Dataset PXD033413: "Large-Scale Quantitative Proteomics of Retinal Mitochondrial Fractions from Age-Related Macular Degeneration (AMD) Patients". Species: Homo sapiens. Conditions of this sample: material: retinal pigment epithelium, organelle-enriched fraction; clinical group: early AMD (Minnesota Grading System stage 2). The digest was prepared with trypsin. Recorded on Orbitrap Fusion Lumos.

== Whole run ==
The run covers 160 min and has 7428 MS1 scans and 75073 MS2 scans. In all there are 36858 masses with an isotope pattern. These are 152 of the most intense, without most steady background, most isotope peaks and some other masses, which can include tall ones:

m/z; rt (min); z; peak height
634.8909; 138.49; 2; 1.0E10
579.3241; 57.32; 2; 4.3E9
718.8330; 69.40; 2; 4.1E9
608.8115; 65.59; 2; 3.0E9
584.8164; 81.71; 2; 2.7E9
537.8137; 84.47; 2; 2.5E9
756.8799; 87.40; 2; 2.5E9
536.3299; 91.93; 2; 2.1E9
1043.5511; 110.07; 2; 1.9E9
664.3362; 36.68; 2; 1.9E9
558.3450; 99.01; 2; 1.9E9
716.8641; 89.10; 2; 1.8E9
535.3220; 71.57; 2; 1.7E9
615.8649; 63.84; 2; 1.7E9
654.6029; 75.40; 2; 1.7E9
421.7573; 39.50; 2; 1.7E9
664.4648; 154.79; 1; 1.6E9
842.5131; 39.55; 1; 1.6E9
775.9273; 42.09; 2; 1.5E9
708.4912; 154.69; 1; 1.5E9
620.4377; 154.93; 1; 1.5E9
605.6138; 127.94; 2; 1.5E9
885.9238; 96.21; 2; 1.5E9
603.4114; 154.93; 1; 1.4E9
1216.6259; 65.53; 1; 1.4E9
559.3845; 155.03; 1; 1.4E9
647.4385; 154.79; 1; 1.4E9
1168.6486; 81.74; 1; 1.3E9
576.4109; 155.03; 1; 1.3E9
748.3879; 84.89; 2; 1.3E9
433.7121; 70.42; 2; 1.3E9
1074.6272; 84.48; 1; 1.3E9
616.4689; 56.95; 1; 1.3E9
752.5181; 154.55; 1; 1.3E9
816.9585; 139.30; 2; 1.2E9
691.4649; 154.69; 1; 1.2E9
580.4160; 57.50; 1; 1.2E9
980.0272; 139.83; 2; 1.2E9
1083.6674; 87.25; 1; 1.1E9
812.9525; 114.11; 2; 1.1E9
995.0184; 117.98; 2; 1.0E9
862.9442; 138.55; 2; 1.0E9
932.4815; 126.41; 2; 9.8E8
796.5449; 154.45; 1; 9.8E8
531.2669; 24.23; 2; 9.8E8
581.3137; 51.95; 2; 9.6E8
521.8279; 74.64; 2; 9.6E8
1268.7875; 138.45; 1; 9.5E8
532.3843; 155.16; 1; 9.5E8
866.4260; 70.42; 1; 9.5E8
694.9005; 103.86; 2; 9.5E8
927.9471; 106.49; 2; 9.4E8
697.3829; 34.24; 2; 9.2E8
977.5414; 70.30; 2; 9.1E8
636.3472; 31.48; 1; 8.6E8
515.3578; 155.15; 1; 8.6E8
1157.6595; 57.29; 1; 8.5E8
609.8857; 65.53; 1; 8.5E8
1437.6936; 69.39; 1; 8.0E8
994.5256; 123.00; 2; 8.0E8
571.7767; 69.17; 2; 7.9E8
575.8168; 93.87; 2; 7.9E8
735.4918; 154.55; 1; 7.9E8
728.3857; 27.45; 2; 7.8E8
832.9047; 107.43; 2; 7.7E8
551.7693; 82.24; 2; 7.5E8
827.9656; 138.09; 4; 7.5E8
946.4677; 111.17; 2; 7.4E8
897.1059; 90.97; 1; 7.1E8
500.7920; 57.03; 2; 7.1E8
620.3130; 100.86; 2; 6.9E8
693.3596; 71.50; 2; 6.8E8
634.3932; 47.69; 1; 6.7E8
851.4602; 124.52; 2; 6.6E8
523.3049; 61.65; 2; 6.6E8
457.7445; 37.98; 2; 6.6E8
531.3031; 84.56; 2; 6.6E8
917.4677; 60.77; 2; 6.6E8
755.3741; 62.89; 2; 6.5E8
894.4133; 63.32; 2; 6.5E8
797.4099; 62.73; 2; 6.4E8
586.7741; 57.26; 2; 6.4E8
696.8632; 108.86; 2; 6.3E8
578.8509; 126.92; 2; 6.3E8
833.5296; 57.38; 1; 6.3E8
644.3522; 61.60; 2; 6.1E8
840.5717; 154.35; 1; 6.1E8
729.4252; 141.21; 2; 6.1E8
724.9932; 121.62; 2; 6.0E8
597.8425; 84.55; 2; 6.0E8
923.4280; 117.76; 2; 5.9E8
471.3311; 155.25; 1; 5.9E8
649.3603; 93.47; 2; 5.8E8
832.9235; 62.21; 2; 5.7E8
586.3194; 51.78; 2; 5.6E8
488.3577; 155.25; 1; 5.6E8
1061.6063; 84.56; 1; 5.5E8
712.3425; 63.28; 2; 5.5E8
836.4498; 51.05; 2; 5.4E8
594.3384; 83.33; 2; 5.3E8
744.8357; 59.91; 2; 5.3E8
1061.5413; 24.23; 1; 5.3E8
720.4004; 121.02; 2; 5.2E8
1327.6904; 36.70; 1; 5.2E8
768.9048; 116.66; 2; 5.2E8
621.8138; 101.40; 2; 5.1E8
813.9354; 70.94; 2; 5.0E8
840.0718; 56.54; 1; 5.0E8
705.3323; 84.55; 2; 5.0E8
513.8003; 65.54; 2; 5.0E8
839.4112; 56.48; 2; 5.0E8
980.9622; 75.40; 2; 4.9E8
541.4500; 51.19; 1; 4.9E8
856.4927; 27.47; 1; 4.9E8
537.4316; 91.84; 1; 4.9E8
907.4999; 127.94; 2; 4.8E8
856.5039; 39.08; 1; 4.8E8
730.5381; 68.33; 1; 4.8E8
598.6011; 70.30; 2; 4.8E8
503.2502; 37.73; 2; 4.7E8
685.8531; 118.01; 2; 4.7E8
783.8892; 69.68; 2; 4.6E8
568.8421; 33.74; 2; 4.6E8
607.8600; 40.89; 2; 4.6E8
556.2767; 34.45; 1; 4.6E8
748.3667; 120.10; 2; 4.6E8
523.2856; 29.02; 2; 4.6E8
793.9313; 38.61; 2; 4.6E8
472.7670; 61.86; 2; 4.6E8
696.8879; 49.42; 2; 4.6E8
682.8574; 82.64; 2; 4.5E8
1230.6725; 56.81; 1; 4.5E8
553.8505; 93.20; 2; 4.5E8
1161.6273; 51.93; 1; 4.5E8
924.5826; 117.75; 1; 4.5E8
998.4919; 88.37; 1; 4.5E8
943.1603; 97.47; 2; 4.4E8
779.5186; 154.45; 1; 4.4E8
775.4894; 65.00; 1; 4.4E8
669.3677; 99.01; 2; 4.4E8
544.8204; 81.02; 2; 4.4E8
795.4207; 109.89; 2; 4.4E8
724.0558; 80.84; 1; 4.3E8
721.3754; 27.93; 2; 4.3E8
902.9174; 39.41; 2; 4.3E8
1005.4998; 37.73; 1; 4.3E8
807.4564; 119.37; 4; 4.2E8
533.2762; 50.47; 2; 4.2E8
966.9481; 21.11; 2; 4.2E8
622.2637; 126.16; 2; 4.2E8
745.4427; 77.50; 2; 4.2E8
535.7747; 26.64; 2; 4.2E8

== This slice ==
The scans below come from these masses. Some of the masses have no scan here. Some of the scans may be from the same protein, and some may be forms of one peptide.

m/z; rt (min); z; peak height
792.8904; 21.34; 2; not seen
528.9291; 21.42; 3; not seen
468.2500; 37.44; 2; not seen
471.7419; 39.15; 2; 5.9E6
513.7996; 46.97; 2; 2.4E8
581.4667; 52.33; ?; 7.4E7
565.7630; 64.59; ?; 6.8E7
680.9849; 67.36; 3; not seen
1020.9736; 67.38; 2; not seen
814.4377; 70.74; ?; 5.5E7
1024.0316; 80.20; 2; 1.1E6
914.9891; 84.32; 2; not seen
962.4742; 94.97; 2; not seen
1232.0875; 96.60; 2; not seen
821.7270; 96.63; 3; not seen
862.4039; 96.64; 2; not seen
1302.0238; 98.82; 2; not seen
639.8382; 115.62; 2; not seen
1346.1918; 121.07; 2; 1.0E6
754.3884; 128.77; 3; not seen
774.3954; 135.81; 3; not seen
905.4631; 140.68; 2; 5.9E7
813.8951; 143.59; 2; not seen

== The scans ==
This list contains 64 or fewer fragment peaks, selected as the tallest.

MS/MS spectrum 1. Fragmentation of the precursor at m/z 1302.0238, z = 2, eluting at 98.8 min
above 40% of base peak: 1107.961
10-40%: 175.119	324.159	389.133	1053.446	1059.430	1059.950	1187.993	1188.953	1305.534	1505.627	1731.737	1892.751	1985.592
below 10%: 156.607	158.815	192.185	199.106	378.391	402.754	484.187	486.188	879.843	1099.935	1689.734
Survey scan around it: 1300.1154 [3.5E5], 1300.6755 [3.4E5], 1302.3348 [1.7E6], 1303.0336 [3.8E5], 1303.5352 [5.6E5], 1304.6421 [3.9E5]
Annotation:
- 175.119: y1 +R
- 1053.446: y7
- 1305.534: y9 +HD
- 1505.627: y11 +SL
- 1731.737: y13 +PE
- 1059.430: y16^2 +PEC(cam)
- 1107.961: y17^2 +P
- 1187.993: y18^2 +C(cam)
- 389.133: b3 +MPC(cam)
- 486.188: b4 +P
- 324.159: internal PPE
- 484.187: internal C(cam)PPE
Shortlist:
1) MPC(cam)PPEC(cam)PESLHDLMC(cam)QC(cam)WR (confidence 90%)

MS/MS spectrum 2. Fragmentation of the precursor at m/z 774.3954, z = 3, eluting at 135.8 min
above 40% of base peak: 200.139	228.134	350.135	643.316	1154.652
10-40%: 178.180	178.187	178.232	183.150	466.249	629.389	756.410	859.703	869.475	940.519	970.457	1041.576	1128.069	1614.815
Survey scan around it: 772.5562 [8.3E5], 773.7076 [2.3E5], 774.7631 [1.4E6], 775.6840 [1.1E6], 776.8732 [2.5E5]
Annotation:
- 643.316: y7
- 869.475: y9 +LL
- 940.519: y10 +A
- 1041.576: y11 +T
- 1154.652: y12 +I
- 228.134: b2 +NL
- 1614.815: y16-NH3
- 200.139: a2
- 350.135: internal SFD
Shortlist:
1) NLSFDIYEGQITALLGHSGTGK (confidence 90%)

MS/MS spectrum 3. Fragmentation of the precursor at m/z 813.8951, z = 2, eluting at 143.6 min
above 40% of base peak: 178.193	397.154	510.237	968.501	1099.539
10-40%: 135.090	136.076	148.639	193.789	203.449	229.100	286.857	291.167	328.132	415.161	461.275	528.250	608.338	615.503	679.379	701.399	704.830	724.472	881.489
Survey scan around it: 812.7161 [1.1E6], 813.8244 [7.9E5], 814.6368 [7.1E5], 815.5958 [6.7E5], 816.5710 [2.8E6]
Annotation:
- 291.167: y3 +GSK
- 461.275: y5 +GL
- 608.338: y6 +F
- 679.379: y7 +A
- 881.489: y9 +TT
- 968.501: y10 +S
- 1099.539: y11 +M
- 328.132: b3 +C(pyrocam)IA
- 415.161: b4 +S
- 528.250: b5 +L
- 397.154: b4-H2O
- 510.237: b5-H2O
- 229.100: a2
Shortlist:
1) C(pyrocam)IASLMSTTAFGLGSK (confidence 70%)

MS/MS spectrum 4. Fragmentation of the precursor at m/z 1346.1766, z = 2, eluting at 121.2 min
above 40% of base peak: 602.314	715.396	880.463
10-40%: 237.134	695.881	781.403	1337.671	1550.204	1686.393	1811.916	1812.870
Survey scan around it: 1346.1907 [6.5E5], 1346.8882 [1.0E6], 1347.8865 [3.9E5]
Annotation:
- 602.314: y6
- 715.396: y7 +L
- 237.134: b2 +HV
- 781.403: b7
- 880.463: b8 +V
- 1337.671: precursor-NH3^2
Shortlist:
1) HVASC(cam)LLVSDTSTELSYILPSEAAK (confidence 60%)

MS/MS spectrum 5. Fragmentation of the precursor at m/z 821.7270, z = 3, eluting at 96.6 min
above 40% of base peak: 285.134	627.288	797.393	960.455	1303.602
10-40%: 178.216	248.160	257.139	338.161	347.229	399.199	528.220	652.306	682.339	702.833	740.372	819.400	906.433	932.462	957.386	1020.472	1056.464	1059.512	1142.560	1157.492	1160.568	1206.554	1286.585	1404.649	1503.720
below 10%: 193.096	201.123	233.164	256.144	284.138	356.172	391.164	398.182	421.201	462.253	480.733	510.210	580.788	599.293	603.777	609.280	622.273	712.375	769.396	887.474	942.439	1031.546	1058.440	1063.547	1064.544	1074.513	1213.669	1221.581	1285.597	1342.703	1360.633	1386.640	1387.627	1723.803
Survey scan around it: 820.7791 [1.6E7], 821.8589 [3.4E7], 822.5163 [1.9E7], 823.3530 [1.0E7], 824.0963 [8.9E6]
Annotation:
- 248.160: y2 +TK
- 347.229: y3 +V
- 462.253: y4 +D
- 682.339: y6 +GY
- 819.400: y7 +H
- 906.433: y8 +S
- 1020.472: y9 +N
- 1206.554: y10 +W
- 603.777: y10^2
- 1303.602: y11 +P
- 652.306: y11^2
- 1404.649: y12 +T
- 702.833: y12^2
- 1503.720: y13 +V
- 1723.803: y15 +GY
- 285.134: b2 +HF
- 356.172: b3 +A
- 528.220: b5 +GD
- 627.288: b6 +V
- 740.372: b7 +L
- 797.393: b8 +G
- 399.199: b8^2
- 960.455: b9 +Y
- 480.733: b9^2
- 1059.512: b10 +V
- 1160.568: b11 +T
- 580.788: b11^2
- 1285.597: y11-H2O
- 1286.585: y11-NH3
- 1386.640: y12-H2O
- 1387.627: y12-NH3
- 338.161: b3-H2O
- 510.210: b5-H2O
- 609.280: b6-H2O
- 942.439: b9-H2O
- 1142.560: b11-H2O
- 257.139: a2
- 599.293: a6
- 712.375: a7
- 769.396: a8
- 932.462: a9
- 201.123: internal VT
- 256.144: internal PW-CO
- 284.138: internal PW
- 391.164: internal FAGD
- 398.182: internal PWN
- 622.273: internal PWNSH
Shortlist:
1) HFAGDVLGYVTPWNSHGYDVTK (confidence 99%)

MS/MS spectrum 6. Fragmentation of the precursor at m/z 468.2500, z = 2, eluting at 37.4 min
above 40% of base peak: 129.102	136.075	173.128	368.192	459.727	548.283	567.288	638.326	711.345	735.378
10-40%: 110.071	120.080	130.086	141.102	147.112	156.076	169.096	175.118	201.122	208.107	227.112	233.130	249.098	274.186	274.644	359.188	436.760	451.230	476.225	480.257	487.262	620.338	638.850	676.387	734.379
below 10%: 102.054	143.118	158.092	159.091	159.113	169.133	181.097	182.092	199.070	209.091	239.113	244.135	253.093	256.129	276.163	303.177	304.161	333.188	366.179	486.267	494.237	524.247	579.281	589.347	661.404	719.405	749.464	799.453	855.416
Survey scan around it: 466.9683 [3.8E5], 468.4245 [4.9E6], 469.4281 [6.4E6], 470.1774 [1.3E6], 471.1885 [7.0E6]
Annotation:
- 175.118: y1 +R
- 276.163: y2 +T
- 333.188: y3 +G
- 480.257: y4 +F
- 567.288: y5 +S
- 638.326: y6 +A
- 735.378: y7 +P
- 368.192: y7^2
- 201.122: b2 +SI
- 158.092: y1-NH3
- 359.188: y7-H2O^2
- 173.128: a2
- 256.129: internal PAS
- 120.080: imm(F)
Shortlist:
1) SIPASFGTR (confidence 99%)

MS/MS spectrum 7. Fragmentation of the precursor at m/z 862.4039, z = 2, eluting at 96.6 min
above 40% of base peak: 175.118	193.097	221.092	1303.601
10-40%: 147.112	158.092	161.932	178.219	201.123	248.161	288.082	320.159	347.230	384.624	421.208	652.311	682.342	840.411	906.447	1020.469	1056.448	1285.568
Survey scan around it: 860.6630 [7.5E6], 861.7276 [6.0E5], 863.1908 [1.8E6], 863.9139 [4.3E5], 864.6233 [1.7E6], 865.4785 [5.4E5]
Compared with scan 5, this peptide measures about 739.37 Da lighter. The peaks in common include scan 5's y2, y3, y6, y8, y9, y11 and y11^2. Moved by the same mass: that scan's b9 to 221.092 (b2 here), b11 to 421.208 (b4 here).
Annotation:
- 147.112: y1 +K
- 248.161: y2 +T
- 347.230: y3 +V
- 682.342: y6 +GYD
- 906.447: y8 +SH
- 1020.469: y9 +N
- 1303.601: y11 +PW
- 652.311: y11^2
- 221.092: b2 +GY
- 320.159: b3 +V
- 421.208: b4 +T
- 193.097: a2
- 201.123: internal VT
Shortlist:
1) GYVTPWNSHGYDVTK (confidence 99%)

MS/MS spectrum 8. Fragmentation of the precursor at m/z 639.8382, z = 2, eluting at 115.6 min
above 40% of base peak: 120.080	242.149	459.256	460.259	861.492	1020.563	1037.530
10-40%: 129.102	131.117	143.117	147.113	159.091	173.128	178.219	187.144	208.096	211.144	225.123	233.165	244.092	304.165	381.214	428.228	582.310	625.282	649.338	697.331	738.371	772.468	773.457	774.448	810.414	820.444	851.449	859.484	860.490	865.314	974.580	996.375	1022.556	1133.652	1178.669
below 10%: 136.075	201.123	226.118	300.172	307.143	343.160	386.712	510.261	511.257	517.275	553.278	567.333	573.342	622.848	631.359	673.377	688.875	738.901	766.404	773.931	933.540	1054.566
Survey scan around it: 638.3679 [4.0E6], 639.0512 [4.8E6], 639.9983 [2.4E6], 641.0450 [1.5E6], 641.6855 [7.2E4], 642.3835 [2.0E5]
Annotation:
- 147.113: y1 +K
- 381.214: y3 +SF
- 510.261: y4 +E
- 625.282: y5 +D
- 738.371: y6 +L
- 851.449: y7 +L
- 1037.530: y8 +W
- 242.149: b2 +LQ
- 428.228: b3 +W
- 129.102: y1-H2O
- 225.123: b2-NH3
- 120.080: imm(F)
- 159.091: imm(W)
Shortlist:
1) LQWLLDESFK (confidence 99%)

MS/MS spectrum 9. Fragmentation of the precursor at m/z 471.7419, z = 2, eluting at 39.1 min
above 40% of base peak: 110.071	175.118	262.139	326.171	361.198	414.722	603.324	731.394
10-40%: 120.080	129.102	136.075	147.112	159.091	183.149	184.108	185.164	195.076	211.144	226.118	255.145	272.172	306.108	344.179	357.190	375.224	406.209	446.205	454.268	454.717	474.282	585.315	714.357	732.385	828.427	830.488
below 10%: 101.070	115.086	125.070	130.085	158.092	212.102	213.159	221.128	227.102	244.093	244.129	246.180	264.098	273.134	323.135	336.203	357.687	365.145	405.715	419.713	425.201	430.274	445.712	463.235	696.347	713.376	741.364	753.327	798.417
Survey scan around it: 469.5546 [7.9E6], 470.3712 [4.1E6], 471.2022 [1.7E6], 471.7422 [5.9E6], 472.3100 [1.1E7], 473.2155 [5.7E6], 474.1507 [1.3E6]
Annotation:
- 175.118: y1 +R
- 361.198: y2 +W
- 474.282: y3 +L
- 603.324: y4 +E
- 828.427: y6 +PQ
- 414.722: y6^2
- 212.102: b2 +NP
- 158.092: y1-NH3
- 585.315: y4-H2O
- 713.376: y5-H2O
- 714.357: y5-NH3
- 357.190: y5-H2O^2
- 405.715: y6-H2O^2
- 406.209: y6-NH3^2
- 195.076: b2-NH3
- 323.135: b3-NH3
- 184.108: a2
- 463.235: precursor-NH3^2
- 226.118: internal PQ
- 101.070: imm(Q)
- 159.091: imm(W)
Shortlist:
1) NPQELWR (confidence 99%)

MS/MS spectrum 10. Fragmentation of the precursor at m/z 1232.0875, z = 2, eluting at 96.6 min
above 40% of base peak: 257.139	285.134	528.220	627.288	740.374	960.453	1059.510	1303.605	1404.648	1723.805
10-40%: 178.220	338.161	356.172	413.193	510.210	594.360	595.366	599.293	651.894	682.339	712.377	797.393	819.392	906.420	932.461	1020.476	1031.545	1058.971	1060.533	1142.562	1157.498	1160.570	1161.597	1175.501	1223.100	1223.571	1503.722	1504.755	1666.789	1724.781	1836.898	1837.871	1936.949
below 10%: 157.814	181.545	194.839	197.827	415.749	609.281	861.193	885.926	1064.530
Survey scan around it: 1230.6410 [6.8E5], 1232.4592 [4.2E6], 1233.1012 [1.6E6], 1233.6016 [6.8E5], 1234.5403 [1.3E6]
Same neutral mass as scan 5, at another charge and at about the same time. The peaks in common include scan 5's y6, y7, y8, y9, y11, y12, y13 and y15.
Annotation:
- 682.339: y6
- 819.392: y7 +H
- 906.420: y8 +S
- 1020.476: y9 +N
- 1303.605: y11 +PW
- 1404.648: y12 +T
- 1503.722: y13 +V
- 1666.789: y14 +Y
- 1723.805: y15 +G
- 1836.898: y16 +L
- 285.134: b2 +HF
- 356.172: b3 +A
- 413.193: b4 +G
- 528.220: b5 +D
- 627.288: b6 +V
- 740.374: b7 +L
- 797.393: b8 +G
- 960.453: b9 +Y
- 1160.570: b11 +VT
- 1058.971: b19^2
- 338.161: b3-H2O
- 510.210: b5-H2O
- 609.281: b6-H2O
- 1142.562: b11-H2O
- 257.139: a2
- 599.293: a6
- 712.377: a7
- 932.461: a9
- 1223.571: precursor-NH3^2
Shortlist:
1) HFAGDVLGYVTPWNSHGYDVTK (confidence 99%)

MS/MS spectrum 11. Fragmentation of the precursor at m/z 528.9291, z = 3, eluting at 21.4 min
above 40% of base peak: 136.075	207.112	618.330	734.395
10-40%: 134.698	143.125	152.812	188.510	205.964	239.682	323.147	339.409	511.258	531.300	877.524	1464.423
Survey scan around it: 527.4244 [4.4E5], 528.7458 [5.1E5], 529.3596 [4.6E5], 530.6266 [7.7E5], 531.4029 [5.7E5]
Annotation:
- 531.300: y5
- 618.330: y6 +S
- 207.112: a2
- 136.075: imm(Y)
Shortlist:
1) YADKPAGTYSGGNKR (confidence 60%)

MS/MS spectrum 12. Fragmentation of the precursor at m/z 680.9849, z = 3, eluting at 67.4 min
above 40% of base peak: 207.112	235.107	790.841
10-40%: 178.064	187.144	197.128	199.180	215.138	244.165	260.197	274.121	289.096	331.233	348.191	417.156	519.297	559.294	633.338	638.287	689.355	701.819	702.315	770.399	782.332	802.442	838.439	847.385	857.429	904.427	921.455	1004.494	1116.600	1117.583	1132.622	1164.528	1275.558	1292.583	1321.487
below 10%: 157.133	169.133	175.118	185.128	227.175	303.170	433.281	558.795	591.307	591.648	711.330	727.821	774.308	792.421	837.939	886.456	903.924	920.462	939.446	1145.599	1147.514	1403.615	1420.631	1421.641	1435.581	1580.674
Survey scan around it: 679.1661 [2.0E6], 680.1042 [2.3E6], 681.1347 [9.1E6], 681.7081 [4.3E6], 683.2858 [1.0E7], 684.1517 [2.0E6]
Annotation:
- 260.197: y2 +LK
- 331.233: y3 +A
- 519.297: y5 +GM
- 633.338: y6 +N
- 770.399: y7 +H
- 857.429: y8 +S
- 1004.494: y9 +F
- 1164.528: y10 +C(cam)
- 1292.583: y11 +Q
- 1580.674: y13 +C(cam)Q
- 790.841: y13^2
- 847.385: y14^2 +I
- 903.924: y15^2 +L
- 939.446: y16^2 +A
- 235.107: b2 +YA
- 348.191: b3 +L
- 1275.558: y11-NH3
- 638.287: y11-NH3^2
- 1403.615: y12-NH3
- 701.819: y12-H2O^2
- 702.315: y12-NH3^2
- 782.332: y13-NH3^2
- 207.112: a2
- 157.133: internal AL-CO
- 185.128: internal AL
- 199.180: internal LI-CO
- 227.175: internal LI
- 274.121: internal IC(cam)
- 289.096: internal C(cam)Q
- 417.156: internal C(cam)QQ
- 904.427: y15^2 M+1
Shortlist:
1) YALIC(cam)QQC(cam)FSHNGMALK (confidence 99%)

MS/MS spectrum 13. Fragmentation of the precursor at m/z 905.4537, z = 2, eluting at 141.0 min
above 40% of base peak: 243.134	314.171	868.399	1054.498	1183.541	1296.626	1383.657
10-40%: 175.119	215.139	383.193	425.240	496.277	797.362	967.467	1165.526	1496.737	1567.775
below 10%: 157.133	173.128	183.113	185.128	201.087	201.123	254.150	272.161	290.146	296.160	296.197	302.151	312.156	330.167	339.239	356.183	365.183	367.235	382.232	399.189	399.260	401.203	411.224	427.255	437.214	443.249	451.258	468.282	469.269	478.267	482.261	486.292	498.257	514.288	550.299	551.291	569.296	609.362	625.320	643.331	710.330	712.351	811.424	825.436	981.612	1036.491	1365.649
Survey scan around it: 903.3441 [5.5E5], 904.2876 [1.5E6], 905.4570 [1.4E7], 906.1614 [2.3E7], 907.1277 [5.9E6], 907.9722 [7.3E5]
Annotation:
- 175.119: y1 +R
- 290.146: y2 +D
- 437.214: y3 +F
- 550.299: y4 +L
- 710.330: y5 +C(cam)
- 797.362: y6 +S
- 868.399: y7 +A
- 967.467: y8 +V
- 1054.498: y9 +S
- 1183.541: y10 +E
- 1296.626: y11 +I
- 1383.657: y12 +S
- 1496.737: y13 +L
- 1567.775: y14 +A
- 243.134: b2 +IE
- 314.171: b3 +A
- 427.255: b4 +L
- 514.288: b5 +S
- 1036.491: y9-H2O
- 1165.526: y10-H2O
- 1365.649: y12-H2O
- 296.160: b3-H2O
- 496.277: b5-H2O
- 609.362: b6-H2O
- 825.436: b8-H2O
- 215.139: a2
- 399.260: a4
- 486.292: a5
- 157.133: internal AL-CO
- 173.128: internal LS-CO
- 183.113: internal LS-H2O
- 185.128: internal AL
- 201.087: internal EA
- 201.123: internal LS
- 254.150: internal ALS-H2O
- 272.161: internal ALS
- 312.156: internal SIE-H2O
- 330.167: internal SIE
- 401.203: internal EALS
- 443.249: internal LSIE
Shortlist:
1) IEALSIESVASC(cam)LFDR (confidence 99%)

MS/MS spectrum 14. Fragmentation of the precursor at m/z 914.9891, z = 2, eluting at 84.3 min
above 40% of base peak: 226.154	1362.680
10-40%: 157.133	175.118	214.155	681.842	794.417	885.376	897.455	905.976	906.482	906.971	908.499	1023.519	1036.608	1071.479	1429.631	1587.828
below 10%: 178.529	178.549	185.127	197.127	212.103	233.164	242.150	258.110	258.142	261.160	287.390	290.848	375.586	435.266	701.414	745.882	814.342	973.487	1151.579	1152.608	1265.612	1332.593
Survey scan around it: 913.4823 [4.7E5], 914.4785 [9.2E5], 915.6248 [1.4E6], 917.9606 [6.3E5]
Annotation:
- 175.118: y1 +R
- 435.266: y3 +LF
- 908.499: y7
- 1023.519: y8 +D
- 1151.579: y9 +Q
- 1265.612: y10 +N
- 1362.680: y11 +P
- 681.842: y11^2
- 745.882: y12^2 +K
- 1587.828: y13 +P
- 794.417: y13^2
- 242.150: b2 +QL
- 214.155: a2
- 905.976: precursor-H2O^2
- 906.482: precursor-NH3^2
- 212.103: internal PN
- 226.154: internal PK
- 233.164: internal LF-CO
- 261.160: internal LF
Shortlist:
1) QLPKPNQDTMQILFR (confidence 99%)

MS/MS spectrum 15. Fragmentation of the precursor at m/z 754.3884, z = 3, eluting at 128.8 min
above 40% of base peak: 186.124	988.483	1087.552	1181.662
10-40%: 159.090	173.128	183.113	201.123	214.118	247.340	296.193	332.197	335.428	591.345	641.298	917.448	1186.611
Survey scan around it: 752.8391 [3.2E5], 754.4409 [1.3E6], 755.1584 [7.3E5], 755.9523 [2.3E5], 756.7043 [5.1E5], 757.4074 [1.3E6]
Annotation:
- 332.197: y4
- 641.298: y7 +GHN(deam)
- 988.483: y10 +SFL
- 1087.552: y11 +V
- 1186.611: y12 +V
- 917.448: y17^2
- 201.123: b2 +LS
- 186.124: y2-H2O
- 183.113: b2-H2O
- 296.193: b3-H2O
- 173.128: a2
Shortlist:
1) LSLNLYENQVVSFLGHN(deam)GAGK (confidence 85%)

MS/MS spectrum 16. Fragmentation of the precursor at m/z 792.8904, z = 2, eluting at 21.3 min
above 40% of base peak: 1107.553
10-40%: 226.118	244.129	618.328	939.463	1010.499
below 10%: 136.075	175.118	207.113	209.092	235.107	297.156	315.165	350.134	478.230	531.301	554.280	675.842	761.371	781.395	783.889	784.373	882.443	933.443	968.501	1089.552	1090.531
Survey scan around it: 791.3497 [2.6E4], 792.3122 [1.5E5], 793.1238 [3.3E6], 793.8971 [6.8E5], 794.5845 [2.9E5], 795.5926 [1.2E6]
Annotation:
- 175.118: y1 +R
- 531.301: y5
- 618.328: y6 +S
- 781.395: y7 +Y
- 882.443: y8 +T
- 939.463: y9 +G
- 1010.499: y10 +A
- 1107.553: y11 +P
- 554.280: y11^2
- 675.842: y13^2 +DK
- 235.107: b2 +YA
- 350.134: b3 +D
- 478.230: b4 +K
- 1089.552: y11-H2O
- 1090.531: y11-NH3
- 207.113: a2
- 783.889: precursor-H2O^2
- 784.373: precursor-NH3^2
- 226.118: internal PAG
- 244.129: internal DK
- 315.165: internal ADK
- 136.075: imm(Y)
Shortlist:
1) YADKPAGTYSGGNKR (confidence 99%)

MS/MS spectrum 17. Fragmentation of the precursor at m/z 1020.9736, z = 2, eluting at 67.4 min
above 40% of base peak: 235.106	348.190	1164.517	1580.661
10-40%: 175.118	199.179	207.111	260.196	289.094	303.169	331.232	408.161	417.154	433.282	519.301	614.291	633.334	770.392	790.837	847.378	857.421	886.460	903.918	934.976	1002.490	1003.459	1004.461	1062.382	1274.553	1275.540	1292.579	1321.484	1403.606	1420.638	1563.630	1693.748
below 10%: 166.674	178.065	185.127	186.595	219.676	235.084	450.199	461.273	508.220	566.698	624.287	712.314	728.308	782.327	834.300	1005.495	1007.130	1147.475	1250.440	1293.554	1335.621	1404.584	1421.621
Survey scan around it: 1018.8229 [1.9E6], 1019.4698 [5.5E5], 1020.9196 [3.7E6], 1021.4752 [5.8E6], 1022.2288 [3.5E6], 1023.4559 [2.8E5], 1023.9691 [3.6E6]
Same neutral mass as scan 12, at another charge and at about the same time. Recurring here: that scan's y7, y8, y10, y11, y13, y13^2, y14^2 and y15^2.
Annotation:
- 260.196: y2 +LK
- 331.232: y3 +A
- 633.334: y6 +NGM
- 770.392: y7 +H
- 857.421: y8 +S
- 1164.517: y10 +C(cam)F
- 1292.579: y11 +Q
- 1420.638: y12 +Q
- 1580.661: y13 +C(cam)
- 790.837: y13^2
- 1693.748: y14 +I
- 847.378: y14^2
- 903.918: y15^2 +L
- 235.106: b2 +YA
- 348.190: b3 +L
- 461.273: b4 +I
- 1403.606: y12-NH3
- 1563.630: y13-NH3
- 782.327: y13-NH3^2
- 207.111: a2
- 185.127: internal AL
- 289.094: internal C(cam)Q
- 417.154: internal C(cam)QQ
Shortlist:
1) YALIC(cam)QQC(cam)FSHNGMALK (confidence 99%)

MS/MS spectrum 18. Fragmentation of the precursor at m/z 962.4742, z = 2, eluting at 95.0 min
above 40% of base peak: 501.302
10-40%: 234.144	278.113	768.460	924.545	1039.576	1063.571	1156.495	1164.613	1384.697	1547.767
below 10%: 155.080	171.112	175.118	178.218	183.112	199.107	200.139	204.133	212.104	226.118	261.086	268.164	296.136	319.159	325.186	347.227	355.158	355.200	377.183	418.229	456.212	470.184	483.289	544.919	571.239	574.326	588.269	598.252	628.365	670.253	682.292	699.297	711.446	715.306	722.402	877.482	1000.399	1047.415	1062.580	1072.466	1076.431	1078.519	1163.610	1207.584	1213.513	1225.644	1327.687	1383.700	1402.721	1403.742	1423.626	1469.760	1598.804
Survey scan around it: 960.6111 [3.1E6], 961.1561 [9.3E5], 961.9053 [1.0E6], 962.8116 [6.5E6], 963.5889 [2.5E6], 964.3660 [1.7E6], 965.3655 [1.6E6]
Annotation:
- 234.144: y2 +SK
- 347.227: y3 +L
- 501.302: y5 +PG
- 711.446: y7 +PI
- 768.460: y8 +G
- 924.545: y10 +GV
- 1039.576: y11 +D
- 1225.644: y12 +W
- 199.107: b2 +TP
- 456.212: b4 +QE
- 571.239: b5 +D
- 699.297: b6 +Q
- 1000.399: b8 +WD
- 1156.495: b10 +GV
- 1213.513: b11 +G
- 1423.626: b13 +PI
- 483.289: y5-H2O
- 171.112: a2
- 155.080: internal GP
- 226.118: internal PQ
- 268.164: internal GPI
- 355.158: internal PQE
- 470.184: internal PQED
Shortlist:
1) TPQEDQWDGVGPIPGLSK (confidence 99%)
Probable co-eluting peptide: GTHMENVYDFYKPNLASEYPIVDGK (3+, m/z 963.12): y2 204.133, b3 296.136, y3 319.159, y4 418.229, y6 628.365, b9 1047.415, y13 1402.721

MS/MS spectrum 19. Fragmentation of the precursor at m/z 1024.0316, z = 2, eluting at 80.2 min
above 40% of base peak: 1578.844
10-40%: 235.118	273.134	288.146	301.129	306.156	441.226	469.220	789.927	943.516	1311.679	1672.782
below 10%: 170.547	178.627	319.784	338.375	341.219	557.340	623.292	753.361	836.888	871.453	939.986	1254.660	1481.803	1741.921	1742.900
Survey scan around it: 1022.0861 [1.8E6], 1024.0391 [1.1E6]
Annotation:
- 557.340: y5
- 943.516: y9
- 1254.660: y12 +PVD
- 1311.679: y13 +G
- 1481.803: y15 +GI
- 1578.844: y16 +P
- 789.927: y16^2
- 1741.921: y17 +Y
- 871.453: y17^2
- 939.986: y18^2 +H
- 306.156: b3 +APH
- 469.220: b4 +Y
- 623.292: b6 +PG
- 288.146: b3-H2O
- 441.226: a4
- 235.118: internal PH
- 273.134: internal HY-CO
- 301.129: internal HY
Shortlist:
1) APHYPGIGPVDESGIPTAIR (confidence 90%)

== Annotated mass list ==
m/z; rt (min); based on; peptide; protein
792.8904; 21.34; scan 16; YADKPAGTYSGGNKR; ABCA2
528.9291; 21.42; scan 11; YADKPAGTYSGGNKR (uncertain); ABCA2, if the peptide is right
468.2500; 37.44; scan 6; SIPASFGTR; ABCA2
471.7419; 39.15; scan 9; NPQELWR; ABCA2
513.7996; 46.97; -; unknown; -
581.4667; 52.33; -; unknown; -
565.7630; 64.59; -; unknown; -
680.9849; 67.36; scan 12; YALIC(cam)QQC(cam)FSHNGMALK; LNPK
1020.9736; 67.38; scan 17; YALIC(cam)QQC(cam)FSHNGMALK; LNPK
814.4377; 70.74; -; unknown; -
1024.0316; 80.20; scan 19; APHYPGIGPVDESGIPTAIR; SORBS2
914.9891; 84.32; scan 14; QLPKPNQDTMQILFR; ARHGAP12
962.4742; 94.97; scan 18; TPQEDQWDGVGPIPGLSK; PKP4
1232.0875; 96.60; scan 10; HFAGDVLGYVTPWNSHGYDVTK; CHID1
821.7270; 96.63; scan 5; HFAGDVLGYVTPWNSHGYDVTK; CHID1
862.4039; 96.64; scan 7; GYVTPWNSHGYDVTK; CHID1
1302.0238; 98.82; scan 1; MPC(cam)PPEC(cam)PESLHDLMC(cam)QC(cam)WR; SRC
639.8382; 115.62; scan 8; LQWLLDESFK; ERAP1
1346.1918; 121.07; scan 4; HVASC(cam)LLVSDTSTELSYILPSEAAK (uncertain); ABCA2, if the peptide is right
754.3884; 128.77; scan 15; LSLNLYENQVVSFLGHN(deam)GAGK; ABCA2
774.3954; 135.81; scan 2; NLSFDIYEGQITALLGHSGTGK; ABCA5
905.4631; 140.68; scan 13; IEALSIESVASC(cam)LFDR; MFRP
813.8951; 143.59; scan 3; C(pyrocam)IASLMSTTAFGLGSK (uncertain); ABCA2, if the peptide is right

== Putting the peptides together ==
- Scans 5, 7 and 10: 2 peptides of Chitinase domain-containing protein 1 (CHID1, Q9BWS9). These scans cover residues 76-97 of its 393 residues.
- Scans 6, 9, 15 and 16: 4 peptides of ATP-binding cassette sub-family A member 2 (ABCA2, Q9BZC7). These scans cover residues 157-163, 1010-1030, 1705-1713 and 2178-2192 of its 2435 residues. Scans 3, 4 and 11 may belong here too.